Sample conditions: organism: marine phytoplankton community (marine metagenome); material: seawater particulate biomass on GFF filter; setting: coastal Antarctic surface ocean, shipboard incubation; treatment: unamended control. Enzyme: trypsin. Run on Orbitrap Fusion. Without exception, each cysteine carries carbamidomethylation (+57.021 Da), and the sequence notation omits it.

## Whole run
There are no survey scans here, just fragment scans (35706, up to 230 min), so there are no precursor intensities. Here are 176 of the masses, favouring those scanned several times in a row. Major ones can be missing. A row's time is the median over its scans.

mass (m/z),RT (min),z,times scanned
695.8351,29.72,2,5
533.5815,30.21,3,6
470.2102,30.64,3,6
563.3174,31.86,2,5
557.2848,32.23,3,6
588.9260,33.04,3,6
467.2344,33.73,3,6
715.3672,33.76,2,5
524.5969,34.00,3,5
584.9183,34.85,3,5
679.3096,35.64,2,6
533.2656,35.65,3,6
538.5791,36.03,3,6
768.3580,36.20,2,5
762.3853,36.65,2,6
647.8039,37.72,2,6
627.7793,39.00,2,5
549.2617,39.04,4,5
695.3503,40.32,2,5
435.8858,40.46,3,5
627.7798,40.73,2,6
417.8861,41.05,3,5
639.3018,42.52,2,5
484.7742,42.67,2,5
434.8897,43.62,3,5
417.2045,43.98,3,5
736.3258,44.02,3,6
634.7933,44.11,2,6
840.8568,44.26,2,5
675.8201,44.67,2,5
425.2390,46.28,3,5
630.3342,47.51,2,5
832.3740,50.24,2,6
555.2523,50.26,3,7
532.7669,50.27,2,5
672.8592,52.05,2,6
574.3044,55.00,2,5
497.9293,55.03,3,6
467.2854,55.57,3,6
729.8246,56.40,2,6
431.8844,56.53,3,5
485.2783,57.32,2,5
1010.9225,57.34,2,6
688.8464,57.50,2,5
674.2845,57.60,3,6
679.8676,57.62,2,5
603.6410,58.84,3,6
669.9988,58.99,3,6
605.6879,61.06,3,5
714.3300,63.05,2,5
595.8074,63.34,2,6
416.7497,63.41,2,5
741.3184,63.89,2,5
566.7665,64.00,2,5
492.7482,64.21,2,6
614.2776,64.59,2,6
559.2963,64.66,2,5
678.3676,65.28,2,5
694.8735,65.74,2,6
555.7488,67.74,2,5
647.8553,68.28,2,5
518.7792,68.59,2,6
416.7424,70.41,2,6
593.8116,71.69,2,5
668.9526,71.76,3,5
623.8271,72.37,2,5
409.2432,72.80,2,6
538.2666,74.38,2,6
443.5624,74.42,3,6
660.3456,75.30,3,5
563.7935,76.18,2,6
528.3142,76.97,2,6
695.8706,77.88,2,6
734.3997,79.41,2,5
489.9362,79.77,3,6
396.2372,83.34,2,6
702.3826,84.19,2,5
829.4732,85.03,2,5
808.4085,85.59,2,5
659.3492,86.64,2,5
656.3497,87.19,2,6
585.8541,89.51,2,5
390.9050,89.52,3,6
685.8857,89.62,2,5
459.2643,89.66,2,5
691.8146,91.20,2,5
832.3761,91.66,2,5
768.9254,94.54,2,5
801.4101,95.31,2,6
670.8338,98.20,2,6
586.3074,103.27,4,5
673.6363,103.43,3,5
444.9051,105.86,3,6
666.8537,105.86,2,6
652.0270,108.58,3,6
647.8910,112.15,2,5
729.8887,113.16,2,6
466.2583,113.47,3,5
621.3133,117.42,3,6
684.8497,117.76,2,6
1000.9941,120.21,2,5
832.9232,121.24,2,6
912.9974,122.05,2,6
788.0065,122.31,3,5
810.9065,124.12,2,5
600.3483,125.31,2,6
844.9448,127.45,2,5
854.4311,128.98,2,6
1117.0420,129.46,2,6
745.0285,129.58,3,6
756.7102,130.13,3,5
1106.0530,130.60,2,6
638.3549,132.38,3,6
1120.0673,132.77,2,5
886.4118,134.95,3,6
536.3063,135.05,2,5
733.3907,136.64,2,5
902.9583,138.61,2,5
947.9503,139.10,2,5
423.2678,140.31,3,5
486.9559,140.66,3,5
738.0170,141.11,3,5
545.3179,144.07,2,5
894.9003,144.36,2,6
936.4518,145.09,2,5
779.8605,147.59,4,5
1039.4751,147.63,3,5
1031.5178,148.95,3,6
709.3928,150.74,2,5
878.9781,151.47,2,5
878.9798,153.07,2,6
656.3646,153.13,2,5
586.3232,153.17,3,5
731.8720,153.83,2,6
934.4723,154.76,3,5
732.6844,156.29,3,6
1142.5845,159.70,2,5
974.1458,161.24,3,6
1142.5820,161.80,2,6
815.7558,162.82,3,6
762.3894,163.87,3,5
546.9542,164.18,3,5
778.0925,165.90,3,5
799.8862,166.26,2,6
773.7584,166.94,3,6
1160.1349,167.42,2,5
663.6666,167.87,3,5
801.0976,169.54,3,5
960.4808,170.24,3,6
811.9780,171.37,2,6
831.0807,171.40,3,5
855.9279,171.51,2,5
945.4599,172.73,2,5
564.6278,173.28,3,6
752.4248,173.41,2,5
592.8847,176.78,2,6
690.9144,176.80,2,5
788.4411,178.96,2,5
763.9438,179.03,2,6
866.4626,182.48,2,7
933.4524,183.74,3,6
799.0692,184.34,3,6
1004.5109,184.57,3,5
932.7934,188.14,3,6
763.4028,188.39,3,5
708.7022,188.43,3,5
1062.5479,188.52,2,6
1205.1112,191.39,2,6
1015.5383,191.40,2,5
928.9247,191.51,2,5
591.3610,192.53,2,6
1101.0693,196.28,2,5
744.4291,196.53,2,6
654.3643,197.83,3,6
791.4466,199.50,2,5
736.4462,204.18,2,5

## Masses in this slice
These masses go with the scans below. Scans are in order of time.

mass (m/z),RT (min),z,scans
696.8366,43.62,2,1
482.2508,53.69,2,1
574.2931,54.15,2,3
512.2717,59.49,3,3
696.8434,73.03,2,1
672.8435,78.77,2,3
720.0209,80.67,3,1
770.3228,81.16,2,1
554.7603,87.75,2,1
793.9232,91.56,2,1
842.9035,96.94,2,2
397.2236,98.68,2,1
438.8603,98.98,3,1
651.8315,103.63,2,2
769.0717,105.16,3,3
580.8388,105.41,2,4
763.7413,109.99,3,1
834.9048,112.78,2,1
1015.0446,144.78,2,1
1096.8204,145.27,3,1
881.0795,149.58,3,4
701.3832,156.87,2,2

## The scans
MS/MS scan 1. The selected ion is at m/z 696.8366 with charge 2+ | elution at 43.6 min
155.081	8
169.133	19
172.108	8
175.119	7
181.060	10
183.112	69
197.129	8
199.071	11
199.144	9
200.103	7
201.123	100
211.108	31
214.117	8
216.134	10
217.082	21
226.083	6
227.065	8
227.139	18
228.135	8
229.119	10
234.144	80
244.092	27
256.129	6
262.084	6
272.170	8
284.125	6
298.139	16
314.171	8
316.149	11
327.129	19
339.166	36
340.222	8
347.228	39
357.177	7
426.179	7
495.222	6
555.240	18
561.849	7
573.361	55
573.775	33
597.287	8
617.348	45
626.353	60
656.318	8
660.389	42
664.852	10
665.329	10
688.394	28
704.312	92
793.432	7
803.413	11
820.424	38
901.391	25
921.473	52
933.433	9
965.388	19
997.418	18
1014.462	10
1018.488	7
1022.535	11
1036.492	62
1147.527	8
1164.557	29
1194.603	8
Likeliest peptide: EVQDTCSP[Oxidation]IISK (confidence 75%)
Fragment annotation: a2 (201.123); y2 (234.144); y9 (1036.492); y5 (573.361); y8 (921.473); y6 (660.389); y3 (347.228); y7 (820.424); b3-H2O (339.166); y10-H2O^2+ (573.775); b2-H2O (211.108); y10 (1164.557); int(QD) (244.092); int(DT) (217.082); int(P[Oxidation]I) (227.139); b5-H2O (555.240); int(DT-H2O) (199.071); y2-H2O (216.134); b2 (229.119); int(P[Oxidation]I-CO) (199.144); int(P[Oxidation]II) (340.222); int(SP[Oxidation]I) (314.171); int(VQ) (228.135); y10-NH3 (1147.527); y9-H2O (1018.488); b3 (357.177); int(TC) (262.084)

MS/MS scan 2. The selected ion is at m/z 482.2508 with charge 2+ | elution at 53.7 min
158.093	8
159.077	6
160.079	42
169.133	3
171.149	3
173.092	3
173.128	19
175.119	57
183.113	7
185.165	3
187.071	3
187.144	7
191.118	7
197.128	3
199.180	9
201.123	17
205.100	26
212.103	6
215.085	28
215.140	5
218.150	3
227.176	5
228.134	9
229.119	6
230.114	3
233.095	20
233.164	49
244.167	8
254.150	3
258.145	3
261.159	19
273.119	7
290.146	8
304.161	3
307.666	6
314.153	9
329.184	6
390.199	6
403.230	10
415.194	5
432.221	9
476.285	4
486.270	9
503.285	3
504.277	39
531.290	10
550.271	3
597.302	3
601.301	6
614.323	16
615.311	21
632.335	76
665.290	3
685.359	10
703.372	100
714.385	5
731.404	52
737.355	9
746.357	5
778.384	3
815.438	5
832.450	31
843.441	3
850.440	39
Likeliest peptide: MTVQTLDR (confidence 99%)
Fragment annotation: y5 (632.335); y1 (175.119); y6 (731.404); y4 (504.277); y7 (832.450); b2-H2O (215.085); a2 (205.100); y5-NH3 (615.311); b2 (233.095); int(TV-CO) (173.128); int(TV) (201.123); y5-H2O (614.323); y3 (403.230); int(VQ) (228.134); y4-H2O (486.270); b3-H2O (314.153); y1-NH3 (158.093); y2 (290.146); int(TV-H2O) (183.113); int(TL-CO) (187.144); y2-NH3 (273.119); int(TVQ) (329.184); int(LD) (229.119); y5-H2O^2+ (307.666); int(QT-H2O) (212.103); int(TL) (215.140); int(TL-H2O) (197.128); int(QT) (230.114)

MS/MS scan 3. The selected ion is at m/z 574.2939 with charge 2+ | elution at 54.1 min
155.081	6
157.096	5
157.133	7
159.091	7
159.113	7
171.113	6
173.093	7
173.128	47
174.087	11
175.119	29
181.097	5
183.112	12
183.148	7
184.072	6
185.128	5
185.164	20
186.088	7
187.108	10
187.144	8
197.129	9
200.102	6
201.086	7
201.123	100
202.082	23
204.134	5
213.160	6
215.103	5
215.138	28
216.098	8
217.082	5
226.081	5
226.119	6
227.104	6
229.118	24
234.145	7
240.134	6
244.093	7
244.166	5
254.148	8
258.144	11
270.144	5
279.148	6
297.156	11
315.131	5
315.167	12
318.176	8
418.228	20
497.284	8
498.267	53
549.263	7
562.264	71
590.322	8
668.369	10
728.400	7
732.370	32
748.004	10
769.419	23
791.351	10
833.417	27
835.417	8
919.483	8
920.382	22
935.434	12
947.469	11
Likeliest peptide: no confident match

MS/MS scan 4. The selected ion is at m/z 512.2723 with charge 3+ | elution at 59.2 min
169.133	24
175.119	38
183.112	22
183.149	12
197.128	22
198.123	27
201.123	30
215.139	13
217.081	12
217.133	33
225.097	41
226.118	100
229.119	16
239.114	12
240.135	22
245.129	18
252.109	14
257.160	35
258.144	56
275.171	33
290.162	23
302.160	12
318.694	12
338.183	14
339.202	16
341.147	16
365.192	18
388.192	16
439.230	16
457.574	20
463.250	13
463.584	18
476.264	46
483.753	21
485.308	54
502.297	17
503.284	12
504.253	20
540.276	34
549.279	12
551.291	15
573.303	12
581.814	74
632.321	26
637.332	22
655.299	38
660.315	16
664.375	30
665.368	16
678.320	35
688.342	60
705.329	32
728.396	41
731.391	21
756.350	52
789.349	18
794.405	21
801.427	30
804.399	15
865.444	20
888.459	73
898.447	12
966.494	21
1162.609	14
Likeliest peptide: KHEGVLLTDTTYR selected as M+2 (confidence 90%)
Fragment annotation: y6 (756.350); y1 (175.119); y5 (655.299); y4 (540.276); b6 (664.375); y3 (439.230); b5 (551.291); y2 (338.183)

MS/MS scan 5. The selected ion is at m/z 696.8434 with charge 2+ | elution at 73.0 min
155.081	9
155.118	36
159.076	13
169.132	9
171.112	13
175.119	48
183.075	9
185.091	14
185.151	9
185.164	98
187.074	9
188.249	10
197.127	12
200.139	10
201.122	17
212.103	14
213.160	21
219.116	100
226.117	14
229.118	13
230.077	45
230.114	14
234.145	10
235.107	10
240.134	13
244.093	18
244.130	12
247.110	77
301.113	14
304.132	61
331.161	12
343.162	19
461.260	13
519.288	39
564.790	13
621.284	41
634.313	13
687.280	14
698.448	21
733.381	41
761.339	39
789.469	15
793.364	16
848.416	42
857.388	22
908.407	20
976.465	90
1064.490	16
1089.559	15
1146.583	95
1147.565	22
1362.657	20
Likeliest peptide: M[Oxidation]VGLGADVDTAATR (confidence 99%)
Fragment annotation: a2 (219.116); y12 (1146.583); y10 (976.465); b2 (247.110); b3 (304.132); y1 (175.119); y8 (848.416); y7 (733.381); y5 (519.288); int(GADV) (343.162); int(GAD) (244.093); y11 (1089.559); int(TAA-H2O) (226.117); int(GL) (171.112); y6 (634.313); b3-CH4SO (240.134); y12-H2O^2+ (564.790); int(TAA) (244.130)

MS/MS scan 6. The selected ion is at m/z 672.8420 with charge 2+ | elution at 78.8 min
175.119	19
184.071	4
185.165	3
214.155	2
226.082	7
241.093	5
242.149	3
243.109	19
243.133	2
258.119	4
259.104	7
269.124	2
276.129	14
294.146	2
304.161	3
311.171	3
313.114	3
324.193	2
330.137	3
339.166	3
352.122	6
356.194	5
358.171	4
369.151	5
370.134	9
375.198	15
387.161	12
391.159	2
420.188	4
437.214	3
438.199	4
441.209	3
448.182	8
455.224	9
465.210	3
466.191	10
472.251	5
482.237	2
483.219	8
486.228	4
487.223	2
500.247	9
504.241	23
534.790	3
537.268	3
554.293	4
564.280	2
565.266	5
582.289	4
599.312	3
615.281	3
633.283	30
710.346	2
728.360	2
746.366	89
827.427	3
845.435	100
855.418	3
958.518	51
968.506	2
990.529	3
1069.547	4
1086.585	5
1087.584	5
Likeliest peptide: no reliable match

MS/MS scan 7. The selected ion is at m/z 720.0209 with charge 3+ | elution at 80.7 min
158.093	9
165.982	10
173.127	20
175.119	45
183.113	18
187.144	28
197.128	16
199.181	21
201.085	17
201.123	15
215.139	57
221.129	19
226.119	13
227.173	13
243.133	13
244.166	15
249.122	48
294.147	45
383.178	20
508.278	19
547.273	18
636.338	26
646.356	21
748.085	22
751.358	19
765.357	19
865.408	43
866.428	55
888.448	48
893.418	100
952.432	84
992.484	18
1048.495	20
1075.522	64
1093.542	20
Likeliest peptide: LIHDDNGQVTISNDGATIM[Oxidation]K (confidence 99%)
Fragment annotation: b8 (893.418); y9 (952.432); b10-H2O (1075.522); int(TI) (215.139); y2 (294.147); y8 (865.408); int(TI-CO) (187.144); y6 (636.338); a2 (199.181); y10-NH3 (1048.495); b10 (1093.542); b7^2+ (383.178); int(VT-CO) (173.127); y7 (751.358); y4 (508.278); b7 (765.357); b9 (992.484); int(VT-H2O) (183.113); b10^2+ (547.273); int(TI-H2O) (197.128); int(VT) (201.123); b2 (227.173)

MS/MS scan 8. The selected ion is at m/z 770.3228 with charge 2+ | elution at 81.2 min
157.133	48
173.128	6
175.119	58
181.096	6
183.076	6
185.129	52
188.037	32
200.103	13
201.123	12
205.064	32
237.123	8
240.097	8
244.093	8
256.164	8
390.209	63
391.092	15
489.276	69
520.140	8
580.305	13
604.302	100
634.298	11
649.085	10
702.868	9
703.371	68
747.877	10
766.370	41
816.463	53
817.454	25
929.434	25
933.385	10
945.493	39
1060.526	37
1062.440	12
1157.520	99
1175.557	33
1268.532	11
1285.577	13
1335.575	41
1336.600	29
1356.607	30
Likeliest peptide: GM[Oxidation]CDDELVDVTNR (confidence 99%)
Fragment annotation: y5 (604.302); y4 (489.276); y6 (703.371); y3 (390.209); y1 (175.119); y7 (816.463); y11 (1335.575); y8 (945.493); y9 (1060.526); y10 (1175.557); b2 (205.064); int(CDD) (391.092); int(VT) (201.123); int(VT-CO) (173.128)

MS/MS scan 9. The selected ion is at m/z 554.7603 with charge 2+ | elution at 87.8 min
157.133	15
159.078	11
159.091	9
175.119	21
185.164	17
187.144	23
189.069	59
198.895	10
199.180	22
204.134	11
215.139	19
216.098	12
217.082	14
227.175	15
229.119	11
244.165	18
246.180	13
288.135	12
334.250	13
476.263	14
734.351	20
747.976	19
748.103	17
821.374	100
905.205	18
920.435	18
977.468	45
Likeliest peptide: MGVSEEMLGR (confidence 99%)
Fragment annotation: y7 (821.374); b2 (189.069); y9 (977.468); y1 (175.119); y6 (734.351); y8 (920.435); int(SE) (217.082); y4 (476.263); b3 (288.135)

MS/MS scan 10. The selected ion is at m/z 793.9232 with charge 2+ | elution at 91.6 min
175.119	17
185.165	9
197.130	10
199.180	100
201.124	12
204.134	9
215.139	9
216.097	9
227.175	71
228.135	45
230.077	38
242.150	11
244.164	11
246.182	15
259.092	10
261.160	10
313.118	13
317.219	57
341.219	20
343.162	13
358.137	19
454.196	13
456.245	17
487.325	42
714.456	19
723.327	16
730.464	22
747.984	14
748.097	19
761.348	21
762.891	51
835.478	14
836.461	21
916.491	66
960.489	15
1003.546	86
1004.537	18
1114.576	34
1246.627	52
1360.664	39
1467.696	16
Likeliest peptide: LLNDQSSDVQGLAVK (confidence 99%)
Fragment annotation: a2 (199.180); y10 (1003.546); b2 (227.175); y3 (317.219); y12 (1246.627); int(LN) (228.135); y5 (487.325); y13 (1360.664); int(ND) (230.077); y11-NH3 (1114.576); b3 (341.219); int(NDQ) (358.137); y7 (714.456); b4 (456.245); y2 (246.182); int(LND) (343.162); int(GLA) (242.150); int(QS) (216.097)

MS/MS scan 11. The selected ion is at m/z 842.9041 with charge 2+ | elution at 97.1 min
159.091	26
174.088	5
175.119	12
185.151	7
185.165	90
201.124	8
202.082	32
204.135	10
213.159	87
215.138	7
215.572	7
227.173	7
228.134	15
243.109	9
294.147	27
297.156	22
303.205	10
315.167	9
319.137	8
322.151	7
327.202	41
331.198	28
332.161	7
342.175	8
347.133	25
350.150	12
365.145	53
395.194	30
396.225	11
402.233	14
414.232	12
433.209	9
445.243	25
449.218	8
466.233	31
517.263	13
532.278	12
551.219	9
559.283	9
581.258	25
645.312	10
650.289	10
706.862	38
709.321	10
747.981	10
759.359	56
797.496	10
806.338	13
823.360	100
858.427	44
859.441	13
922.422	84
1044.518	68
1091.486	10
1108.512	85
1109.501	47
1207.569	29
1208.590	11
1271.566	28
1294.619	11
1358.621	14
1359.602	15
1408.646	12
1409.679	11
Likeliest peptide: VLNSYWVNQDATM[Oxidation]K (confidence 99%)
Fragment annotation: y7 (823.360); a2 (185.165); b2 (213.159); y9 (1108.512); y8 (922.422); y7-CH4SO (759.359); int(NSY) (365.145); y8-CH4SO (858.427); b3 (327.202); int(NS) (202.082); y4 (466.233); y3 (395.194); y10-CH4SO (1207.569); y3-CH4SO (331.198); y10 (1271.566); y2 (294.147); immonium W (159.091); y5 (581.258); int(NSY-H2O) (347.133); int(LNS-H2O) (297.156); int(LN) (228.134); y11 (1358.621); y4-CH4SO (402.233); y5-CH4SO (517.263); y7-NH3 (806.338); int(YW) (350.150); b4 (414.232); y12-CH4SO (1408.646); b4-H2O (396.225); y6 (709.321); y9-NH3 (1091.486); int(LNS) (315.167); int(NQ) (243.109); b5-H2O (559.283); int(VNQ) (342.175); int(YWV) (449.218); int(YW-CO) (322.151); int(NS-CO) (174.088)

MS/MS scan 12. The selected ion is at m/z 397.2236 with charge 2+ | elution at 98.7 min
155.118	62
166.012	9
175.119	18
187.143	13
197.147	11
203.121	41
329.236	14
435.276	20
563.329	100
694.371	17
Likeliest peptide: VMAGFLR (confidence 99%)
Fragment annotation: y5 (563.329); a2 (203.121); y3 (435.276); y1 (175.119); y6 (694.371)

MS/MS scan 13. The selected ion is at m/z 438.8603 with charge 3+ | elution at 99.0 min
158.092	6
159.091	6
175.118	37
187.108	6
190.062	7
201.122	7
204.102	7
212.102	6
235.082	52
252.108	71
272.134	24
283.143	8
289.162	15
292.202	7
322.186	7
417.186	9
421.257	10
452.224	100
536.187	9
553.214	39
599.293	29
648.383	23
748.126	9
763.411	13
Likeliest peptide: NHWDYFYNR (confidence 99%)
Fragment annotation: y3 (452.224); b2 (252.108); b2-NH3 (235.082); b4 (553.214); y1 (175.118); y4 (599.293); y2-NH3 (272.134); y2 (289.162); b4-NH3 (536.187); y1-NH3 (158.092); immonium W (159.091)

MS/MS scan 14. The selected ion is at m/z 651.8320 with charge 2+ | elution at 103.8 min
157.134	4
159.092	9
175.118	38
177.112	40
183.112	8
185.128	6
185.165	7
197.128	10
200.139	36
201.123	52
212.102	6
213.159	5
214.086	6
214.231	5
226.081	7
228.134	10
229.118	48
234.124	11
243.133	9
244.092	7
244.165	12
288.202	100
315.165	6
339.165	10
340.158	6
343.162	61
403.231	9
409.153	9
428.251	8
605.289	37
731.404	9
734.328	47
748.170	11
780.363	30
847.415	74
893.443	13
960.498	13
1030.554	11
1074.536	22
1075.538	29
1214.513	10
Likeliest peptide: VENLLESDDIR (confidence 99%)
Fragment annotation: y2 (288.202); y7 (847.415); b3 (343.162); a2 (201.123); b2 (229.118); y6 (734.328); y1 (175.118); y5 (605.289); int(NL-CO) (200.139); y9 isotope (1075.538); y9 (1074.536); y8 (960.498); int(NL) (228.134); y3 (403.231); int(LE) (243.133); int(EN) (244.092); int(EN-H2O) (226.081); a3 (315.165)

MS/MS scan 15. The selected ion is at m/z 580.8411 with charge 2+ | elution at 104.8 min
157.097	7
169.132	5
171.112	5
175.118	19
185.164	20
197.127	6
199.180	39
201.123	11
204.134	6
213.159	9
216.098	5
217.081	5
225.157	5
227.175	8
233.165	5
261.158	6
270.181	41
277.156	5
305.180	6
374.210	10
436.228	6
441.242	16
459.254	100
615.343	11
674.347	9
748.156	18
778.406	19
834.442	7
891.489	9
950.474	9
Likeliest peptide: GVILYGVPGTGK (confidence 90%)
Fragment annotation: y5 (459.254); b3 (270.181); int(IL-CO) (199.180); int(VI-CO) (185.164); y8 (778.406); y5-H2O (441.242); y7 (615.343); y9 (891.489); int(VI) (213.159); int(IL) (227.175); b2 (157.097); y2 (204.134); int(VP) (197.127); y3 (305.180); int(VP-CO) (169.132); int(GTG) (216.098)

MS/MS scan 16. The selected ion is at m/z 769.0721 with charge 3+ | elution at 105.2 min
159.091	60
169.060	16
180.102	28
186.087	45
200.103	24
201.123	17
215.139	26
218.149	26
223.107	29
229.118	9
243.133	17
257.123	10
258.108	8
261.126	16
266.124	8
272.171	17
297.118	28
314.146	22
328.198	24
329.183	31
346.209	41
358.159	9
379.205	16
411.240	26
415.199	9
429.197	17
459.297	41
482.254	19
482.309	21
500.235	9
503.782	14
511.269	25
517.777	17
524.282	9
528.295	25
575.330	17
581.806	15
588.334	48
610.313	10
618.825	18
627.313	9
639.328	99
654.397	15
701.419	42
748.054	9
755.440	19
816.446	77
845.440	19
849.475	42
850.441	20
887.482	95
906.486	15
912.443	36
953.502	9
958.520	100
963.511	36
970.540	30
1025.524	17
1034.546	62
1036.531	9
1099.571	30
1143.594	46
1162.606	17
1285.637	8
Likeliest peptide: IM[Oxidation]IHQPLGGAQGQAADIEIQAK (confidence 99%)
Fragment annotation: y9 (958.520); b5 (639.328); y8 (887.482); y7 (816.446); b10 (1034.546); y5 (588.334); y11 (1143.594); int(QG) (186.087); y6 (701.419); y4 (459.297); y3 (346.209); b9 (963.511); y3-NH3 (329.183); b10-CH4SO (970.540); y2 (218.149); int(IE-CO) (215.139); b4 (511.269); y3-H2O (328.198); int(AQ) (200.103); int(QGQ) (314.146); b17-H2O^2+ (850.441); b9^2+ (482.254); int(IE) (243.133); b11 (1162.606); y2-NH3 (201.123); b5-CH4SO (575.330); b10^2+ (517.777); int(ADIE) (429.197); b2 (261.126); int(IHQ) (379.205); b11^2+ (581.806); b8 (906.486); b12^2+ (610.313); int(GAQ) (257.123); int(DI) (229.118); int(PLGGAQ) (524.282); int(DIE) (358.159); int(HQ) (266.124); int(AAD) (258.108)

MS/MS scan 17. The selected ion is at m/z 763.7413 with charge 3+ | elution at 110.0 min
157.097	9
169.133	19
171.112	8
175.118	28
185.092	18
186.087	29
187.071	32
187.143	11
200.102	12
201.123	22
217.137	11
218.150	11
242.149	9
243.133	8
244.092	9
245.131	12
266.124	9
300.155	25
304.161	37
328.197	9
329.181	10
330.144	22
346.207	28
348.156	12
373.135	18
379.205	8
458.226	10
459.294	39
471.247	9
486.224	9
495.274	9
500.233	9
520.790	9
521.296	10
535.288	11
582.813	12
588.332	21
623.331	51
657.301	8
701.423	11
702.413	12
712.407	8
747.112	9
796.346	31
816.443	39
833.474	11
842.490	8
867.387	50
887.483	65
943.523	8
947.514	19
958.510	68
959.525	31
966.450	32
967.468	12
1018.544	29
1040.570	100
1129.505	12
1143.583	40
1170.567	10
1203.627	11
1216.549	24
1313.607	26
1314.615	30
Compared with scan 16, this peptide measures about 15.99 Da lighter. The peaks in common include scan 16's y3, y4, y5, y6, y7, y8, y9 and y11. Shifted by that mass: scan 16's b2 to 245.131, b4 to 495.274, b5 to 623.331, b9 to 947.514, b10 to 1018.544.
Likeliest peptide: IMIHQPLGGAQGQAADIEIQAK (confidence 99%)
Fragment annotation: y9 (958.510); y8 (887.483); b5 (623.331); y11 (1143.583); y7 (816.443); y4 (459.294); b10 (1018.544); int(GGA) (186.087); y3 (346.207); int(ADI) (300.155); y2-NH3 (201.123); y5 (588.332); b9 (947.514); b2 (245.131); y6 (701.423); a2 (217.137); b7 (833.474); y2 (218.150); y10-NH3^2+ (535.288); b12 (1203.627); y3-NH3 (329.181); b4 (495.274); y9-NH3^2+ (471.247); y3-H2O (328.197); int(IHQ) (379.205)

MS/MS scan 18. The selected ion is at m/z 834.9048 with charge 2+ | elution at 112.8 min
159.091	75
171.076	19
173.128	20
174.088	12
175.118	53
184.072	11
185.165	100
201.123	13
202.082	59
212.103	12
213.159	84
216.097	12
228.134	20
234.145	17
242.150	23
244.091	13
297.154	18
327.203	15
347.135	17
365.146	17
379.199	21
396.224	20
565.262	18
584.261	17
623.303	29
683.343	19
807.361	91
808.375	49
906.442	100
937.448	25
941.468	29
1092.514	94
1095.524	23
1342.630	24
Against scan 11, this peptide measures about 16.00 Da lighter. Recurring here: scan 11's b2 and b3. Moved by the same mass: scan 11's y3 to 379.199, y5 to 565.262, y7 to 807.361, y8 to 906.442, y9 to 1092.514.
Likeliest peptide: VLNSYWVNQDATMK (confidence 99%)
Fragment annotation: a2 (185.165); y8 (906.442); y9 (1092.514); y7 (807.361); b2 (213.159); immonium W (159.091); int(NS) (202.082); y11 (1342.630); y3 (379.199); int(LN) (228.134); b4-H2O (396.224); y5 (565.262); int(NSY-H2O) (347.135); int(NSY) (365.146); b3 (327.203); int(QD) (244.091); int(NS-CO) (174.088); int(QD-CO) (216.097); int(NS-H2O) (184.072)

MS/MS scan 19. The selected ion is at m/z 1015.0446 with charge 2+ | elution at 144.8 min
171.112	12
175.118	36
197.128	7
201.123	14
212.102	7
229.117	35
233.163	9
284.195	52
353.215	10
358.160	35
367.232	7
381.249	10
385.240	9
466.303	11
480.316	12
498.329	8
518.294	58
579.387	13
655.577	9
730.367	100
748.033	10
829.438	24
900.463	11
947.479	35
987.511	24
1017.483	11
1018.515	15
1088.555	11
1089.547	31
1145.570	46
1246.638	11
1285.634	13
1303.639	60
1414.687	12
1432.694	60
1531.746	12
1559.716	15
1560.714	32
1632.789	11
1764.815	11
Likeliest peptide: VALLTVEGTGTSAVPDLTER (confidence 99%)
Fragment annotation: y6 (730.367); y14 (1432.694); y13 (1303.639); y4 (518.294); b3 (284.195); y11 (1145.570); y1 (175.118); int(VE) (229.117); y7 (829.438); y9 (987.511); int(TV) (201.123); y13-H2O (1285.634); b6-H2O (579.387); y14-H2O (1414.687); b5-H2O (480.316); y15 (1531.746); b2 (171.112); y10 (1088.555); y16 (1632.789); y12 (1246.638); y8 (900.463); b5 (498.329); int(VP) (197.128)

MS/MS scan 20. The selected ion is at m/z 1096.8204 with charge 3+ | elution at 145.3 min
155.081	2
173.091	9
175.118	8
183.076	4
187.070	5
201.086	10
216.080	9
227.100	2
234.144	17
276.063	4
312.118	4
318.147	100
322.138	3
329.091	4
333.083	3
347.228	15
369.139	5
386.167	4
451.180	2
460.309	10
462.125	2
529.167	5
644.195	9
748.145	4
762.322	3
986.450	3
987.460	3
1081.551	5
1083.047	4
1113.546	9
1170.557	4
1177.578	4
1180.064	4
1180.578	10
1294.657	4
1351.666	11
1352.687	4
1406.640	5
Likeliest peptide: EAEGCDCLQGFTMTHSLGGGTGSGM[Oxidation]GTLLISK (confidence 90%)
Fragment annotation: y2 (234.144); y3 (347.228); y15 (1351.666); y4 (460.309); b2 (201.086); y23^2+ (1113.546); b6-H2O (644.195); a2 (173.091); y23-CH4SO^2+ (1081.551); b5-H2O (529.167); b4-H2O (369.139); b2-H2O (183.076); y24^2+ (1177.578); y14 (1294.657); b3-H2O (312.118); int(GCD) (333.083); int(EGCD) (462.125)

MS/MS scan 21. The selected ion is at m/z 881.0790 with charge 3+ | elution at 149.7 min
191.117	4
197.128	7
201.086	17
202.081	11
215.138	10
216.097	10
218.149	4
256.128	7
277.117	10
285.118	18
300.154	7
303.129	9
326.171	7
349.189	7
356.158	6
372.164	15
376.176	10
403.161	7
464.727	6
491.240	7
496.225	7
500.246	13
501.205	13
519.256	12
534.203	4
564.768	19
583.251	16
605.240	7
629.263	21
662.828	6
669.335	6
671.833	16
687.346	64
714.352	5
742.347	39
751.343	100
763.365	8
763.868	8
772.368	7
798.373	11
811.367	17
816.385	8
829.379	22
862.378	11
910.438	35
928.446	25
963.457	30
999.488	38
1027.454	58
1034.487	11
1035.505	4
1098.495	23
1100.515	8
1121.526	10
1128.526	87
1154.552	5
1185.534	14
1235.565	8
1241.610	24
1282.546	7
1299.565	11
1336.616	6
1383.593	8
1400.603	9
Likeliest peptide: AYHEQLSVAEITNSAFEPASM[Oxidation]MAK (confidence 85%); else AYHEQLSVAEITNSAFEPASMM[Oxidation]AK (confidence 10%)
Fragment annotation for the first candidate: y7 (751.343); b10 (1128.526); y7-CH4SO (687.346); y9 (1027.454); b6 (742.347); b9 (999.488); b8-H2O (910.438); y9-CH4SO (963.457); b8 (928.446); b11 (1241.610); y10 (1098.495); b7 (829.379); b5 (629.263); b10^2+ (564.768); int(TNS-H2O) (285.118); b7-H2O (811.367); int(AE) (201.086); b12^2+ (671.833); y5 (583.251); b3 (372.164); y11 (1185.534); b4 (501.205); b9^2+ (500.246); y5-CH4SO (519.256); y8-H2O (862.378); y10-CH4SO (1034.487); y12 (1299.565); int(NS) (202.081); int(TN) (216.097); y11-CH4SO (1121.526); int(FE) (277.117); int(IT) (215.138); y7^2+ (376.176); int(TNS) (303.129); y13 (1400.603); y8-CH4SO (816.385); y13-NH3 (1383.593); b14-H2O^2+ isotope (763.868); b14-H2O^2+ (763.365); y12-CH4SO (1235.565); int(PASM[Oxidation]) (403.161); y3 (349.189); b9-H2O^2+ (491.240); int(PAS) (256.128); y12-NH3 (1282.546); y4 (496.225); b14^2+ (772.368); int(PASM[Oxidation]MA) (605.240); int(IT-H2O) (197.128); int(VAE) (300.154); y13-CH4SO (1336.616); b8^2+ (464.727); b12-H2O^2+ (662.828); a6 (714.352); y2 (218.149); int(PASM[Oxidation]M) (534.203)

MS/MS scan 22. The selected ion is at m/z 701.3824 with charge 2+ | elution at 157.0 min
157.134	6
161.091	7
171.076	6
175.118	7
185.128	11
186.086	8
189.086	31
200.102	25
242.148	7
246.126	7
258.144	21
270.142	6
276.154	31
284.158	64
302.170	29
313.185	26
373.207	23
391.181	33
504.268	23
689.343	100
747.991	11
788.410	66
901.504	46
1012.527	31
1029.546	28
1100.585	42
Likeliest peptide: unidentified

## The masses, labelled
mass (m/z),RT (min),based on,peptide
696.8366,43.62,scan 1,EVQDTCSP[Oxidation]IISK (uncertain)
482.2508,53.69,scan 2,MTVQTLDR
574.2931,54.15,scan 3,unassigned
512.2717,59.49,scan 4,KHEGVLLTDTTYR selected as M+2
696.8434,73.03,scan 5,M[Oxidation]VGLGADVDTAATR
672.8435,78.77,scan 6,unassigned
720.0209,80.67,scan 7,LIHDDNGQVTISNDGATIM[Oxidation]K
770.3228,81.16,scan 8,GM[Oxidation]CDDELVDVTNR
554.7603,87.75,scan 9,MGVSEEMLGR
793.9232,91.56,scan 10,LLNDQSSDVQGLAVK
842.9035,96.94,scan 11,VLNSYWVNQDATM[Oxidation]K
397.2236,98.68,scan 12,VMAGFLR
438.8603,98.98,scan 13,NHWDYFYNR
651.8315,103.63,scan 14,VENLLESDDIR
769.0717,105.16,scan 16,IM[Oxidation]IHQPLGGAQGQAADIEIQAK
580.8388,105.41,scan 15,GVILYGVPGTGK
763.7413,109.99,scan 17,IMIHQPLGGAQGQAADIEIQAK
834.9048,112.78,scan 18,VLNSYWVNQDATMK
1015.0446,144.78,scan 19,VALLTVEGTGTSAVPDLTER
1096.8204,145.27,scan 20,EAEGCDCLQGFTMTHSLGGGTGSGM[Oxidation]GTLLISK
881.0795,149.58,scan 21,AYHEQLSVAEITNSAFEPASM[Oxidation]MAK (site uncertain)
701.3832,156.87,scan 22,unassigned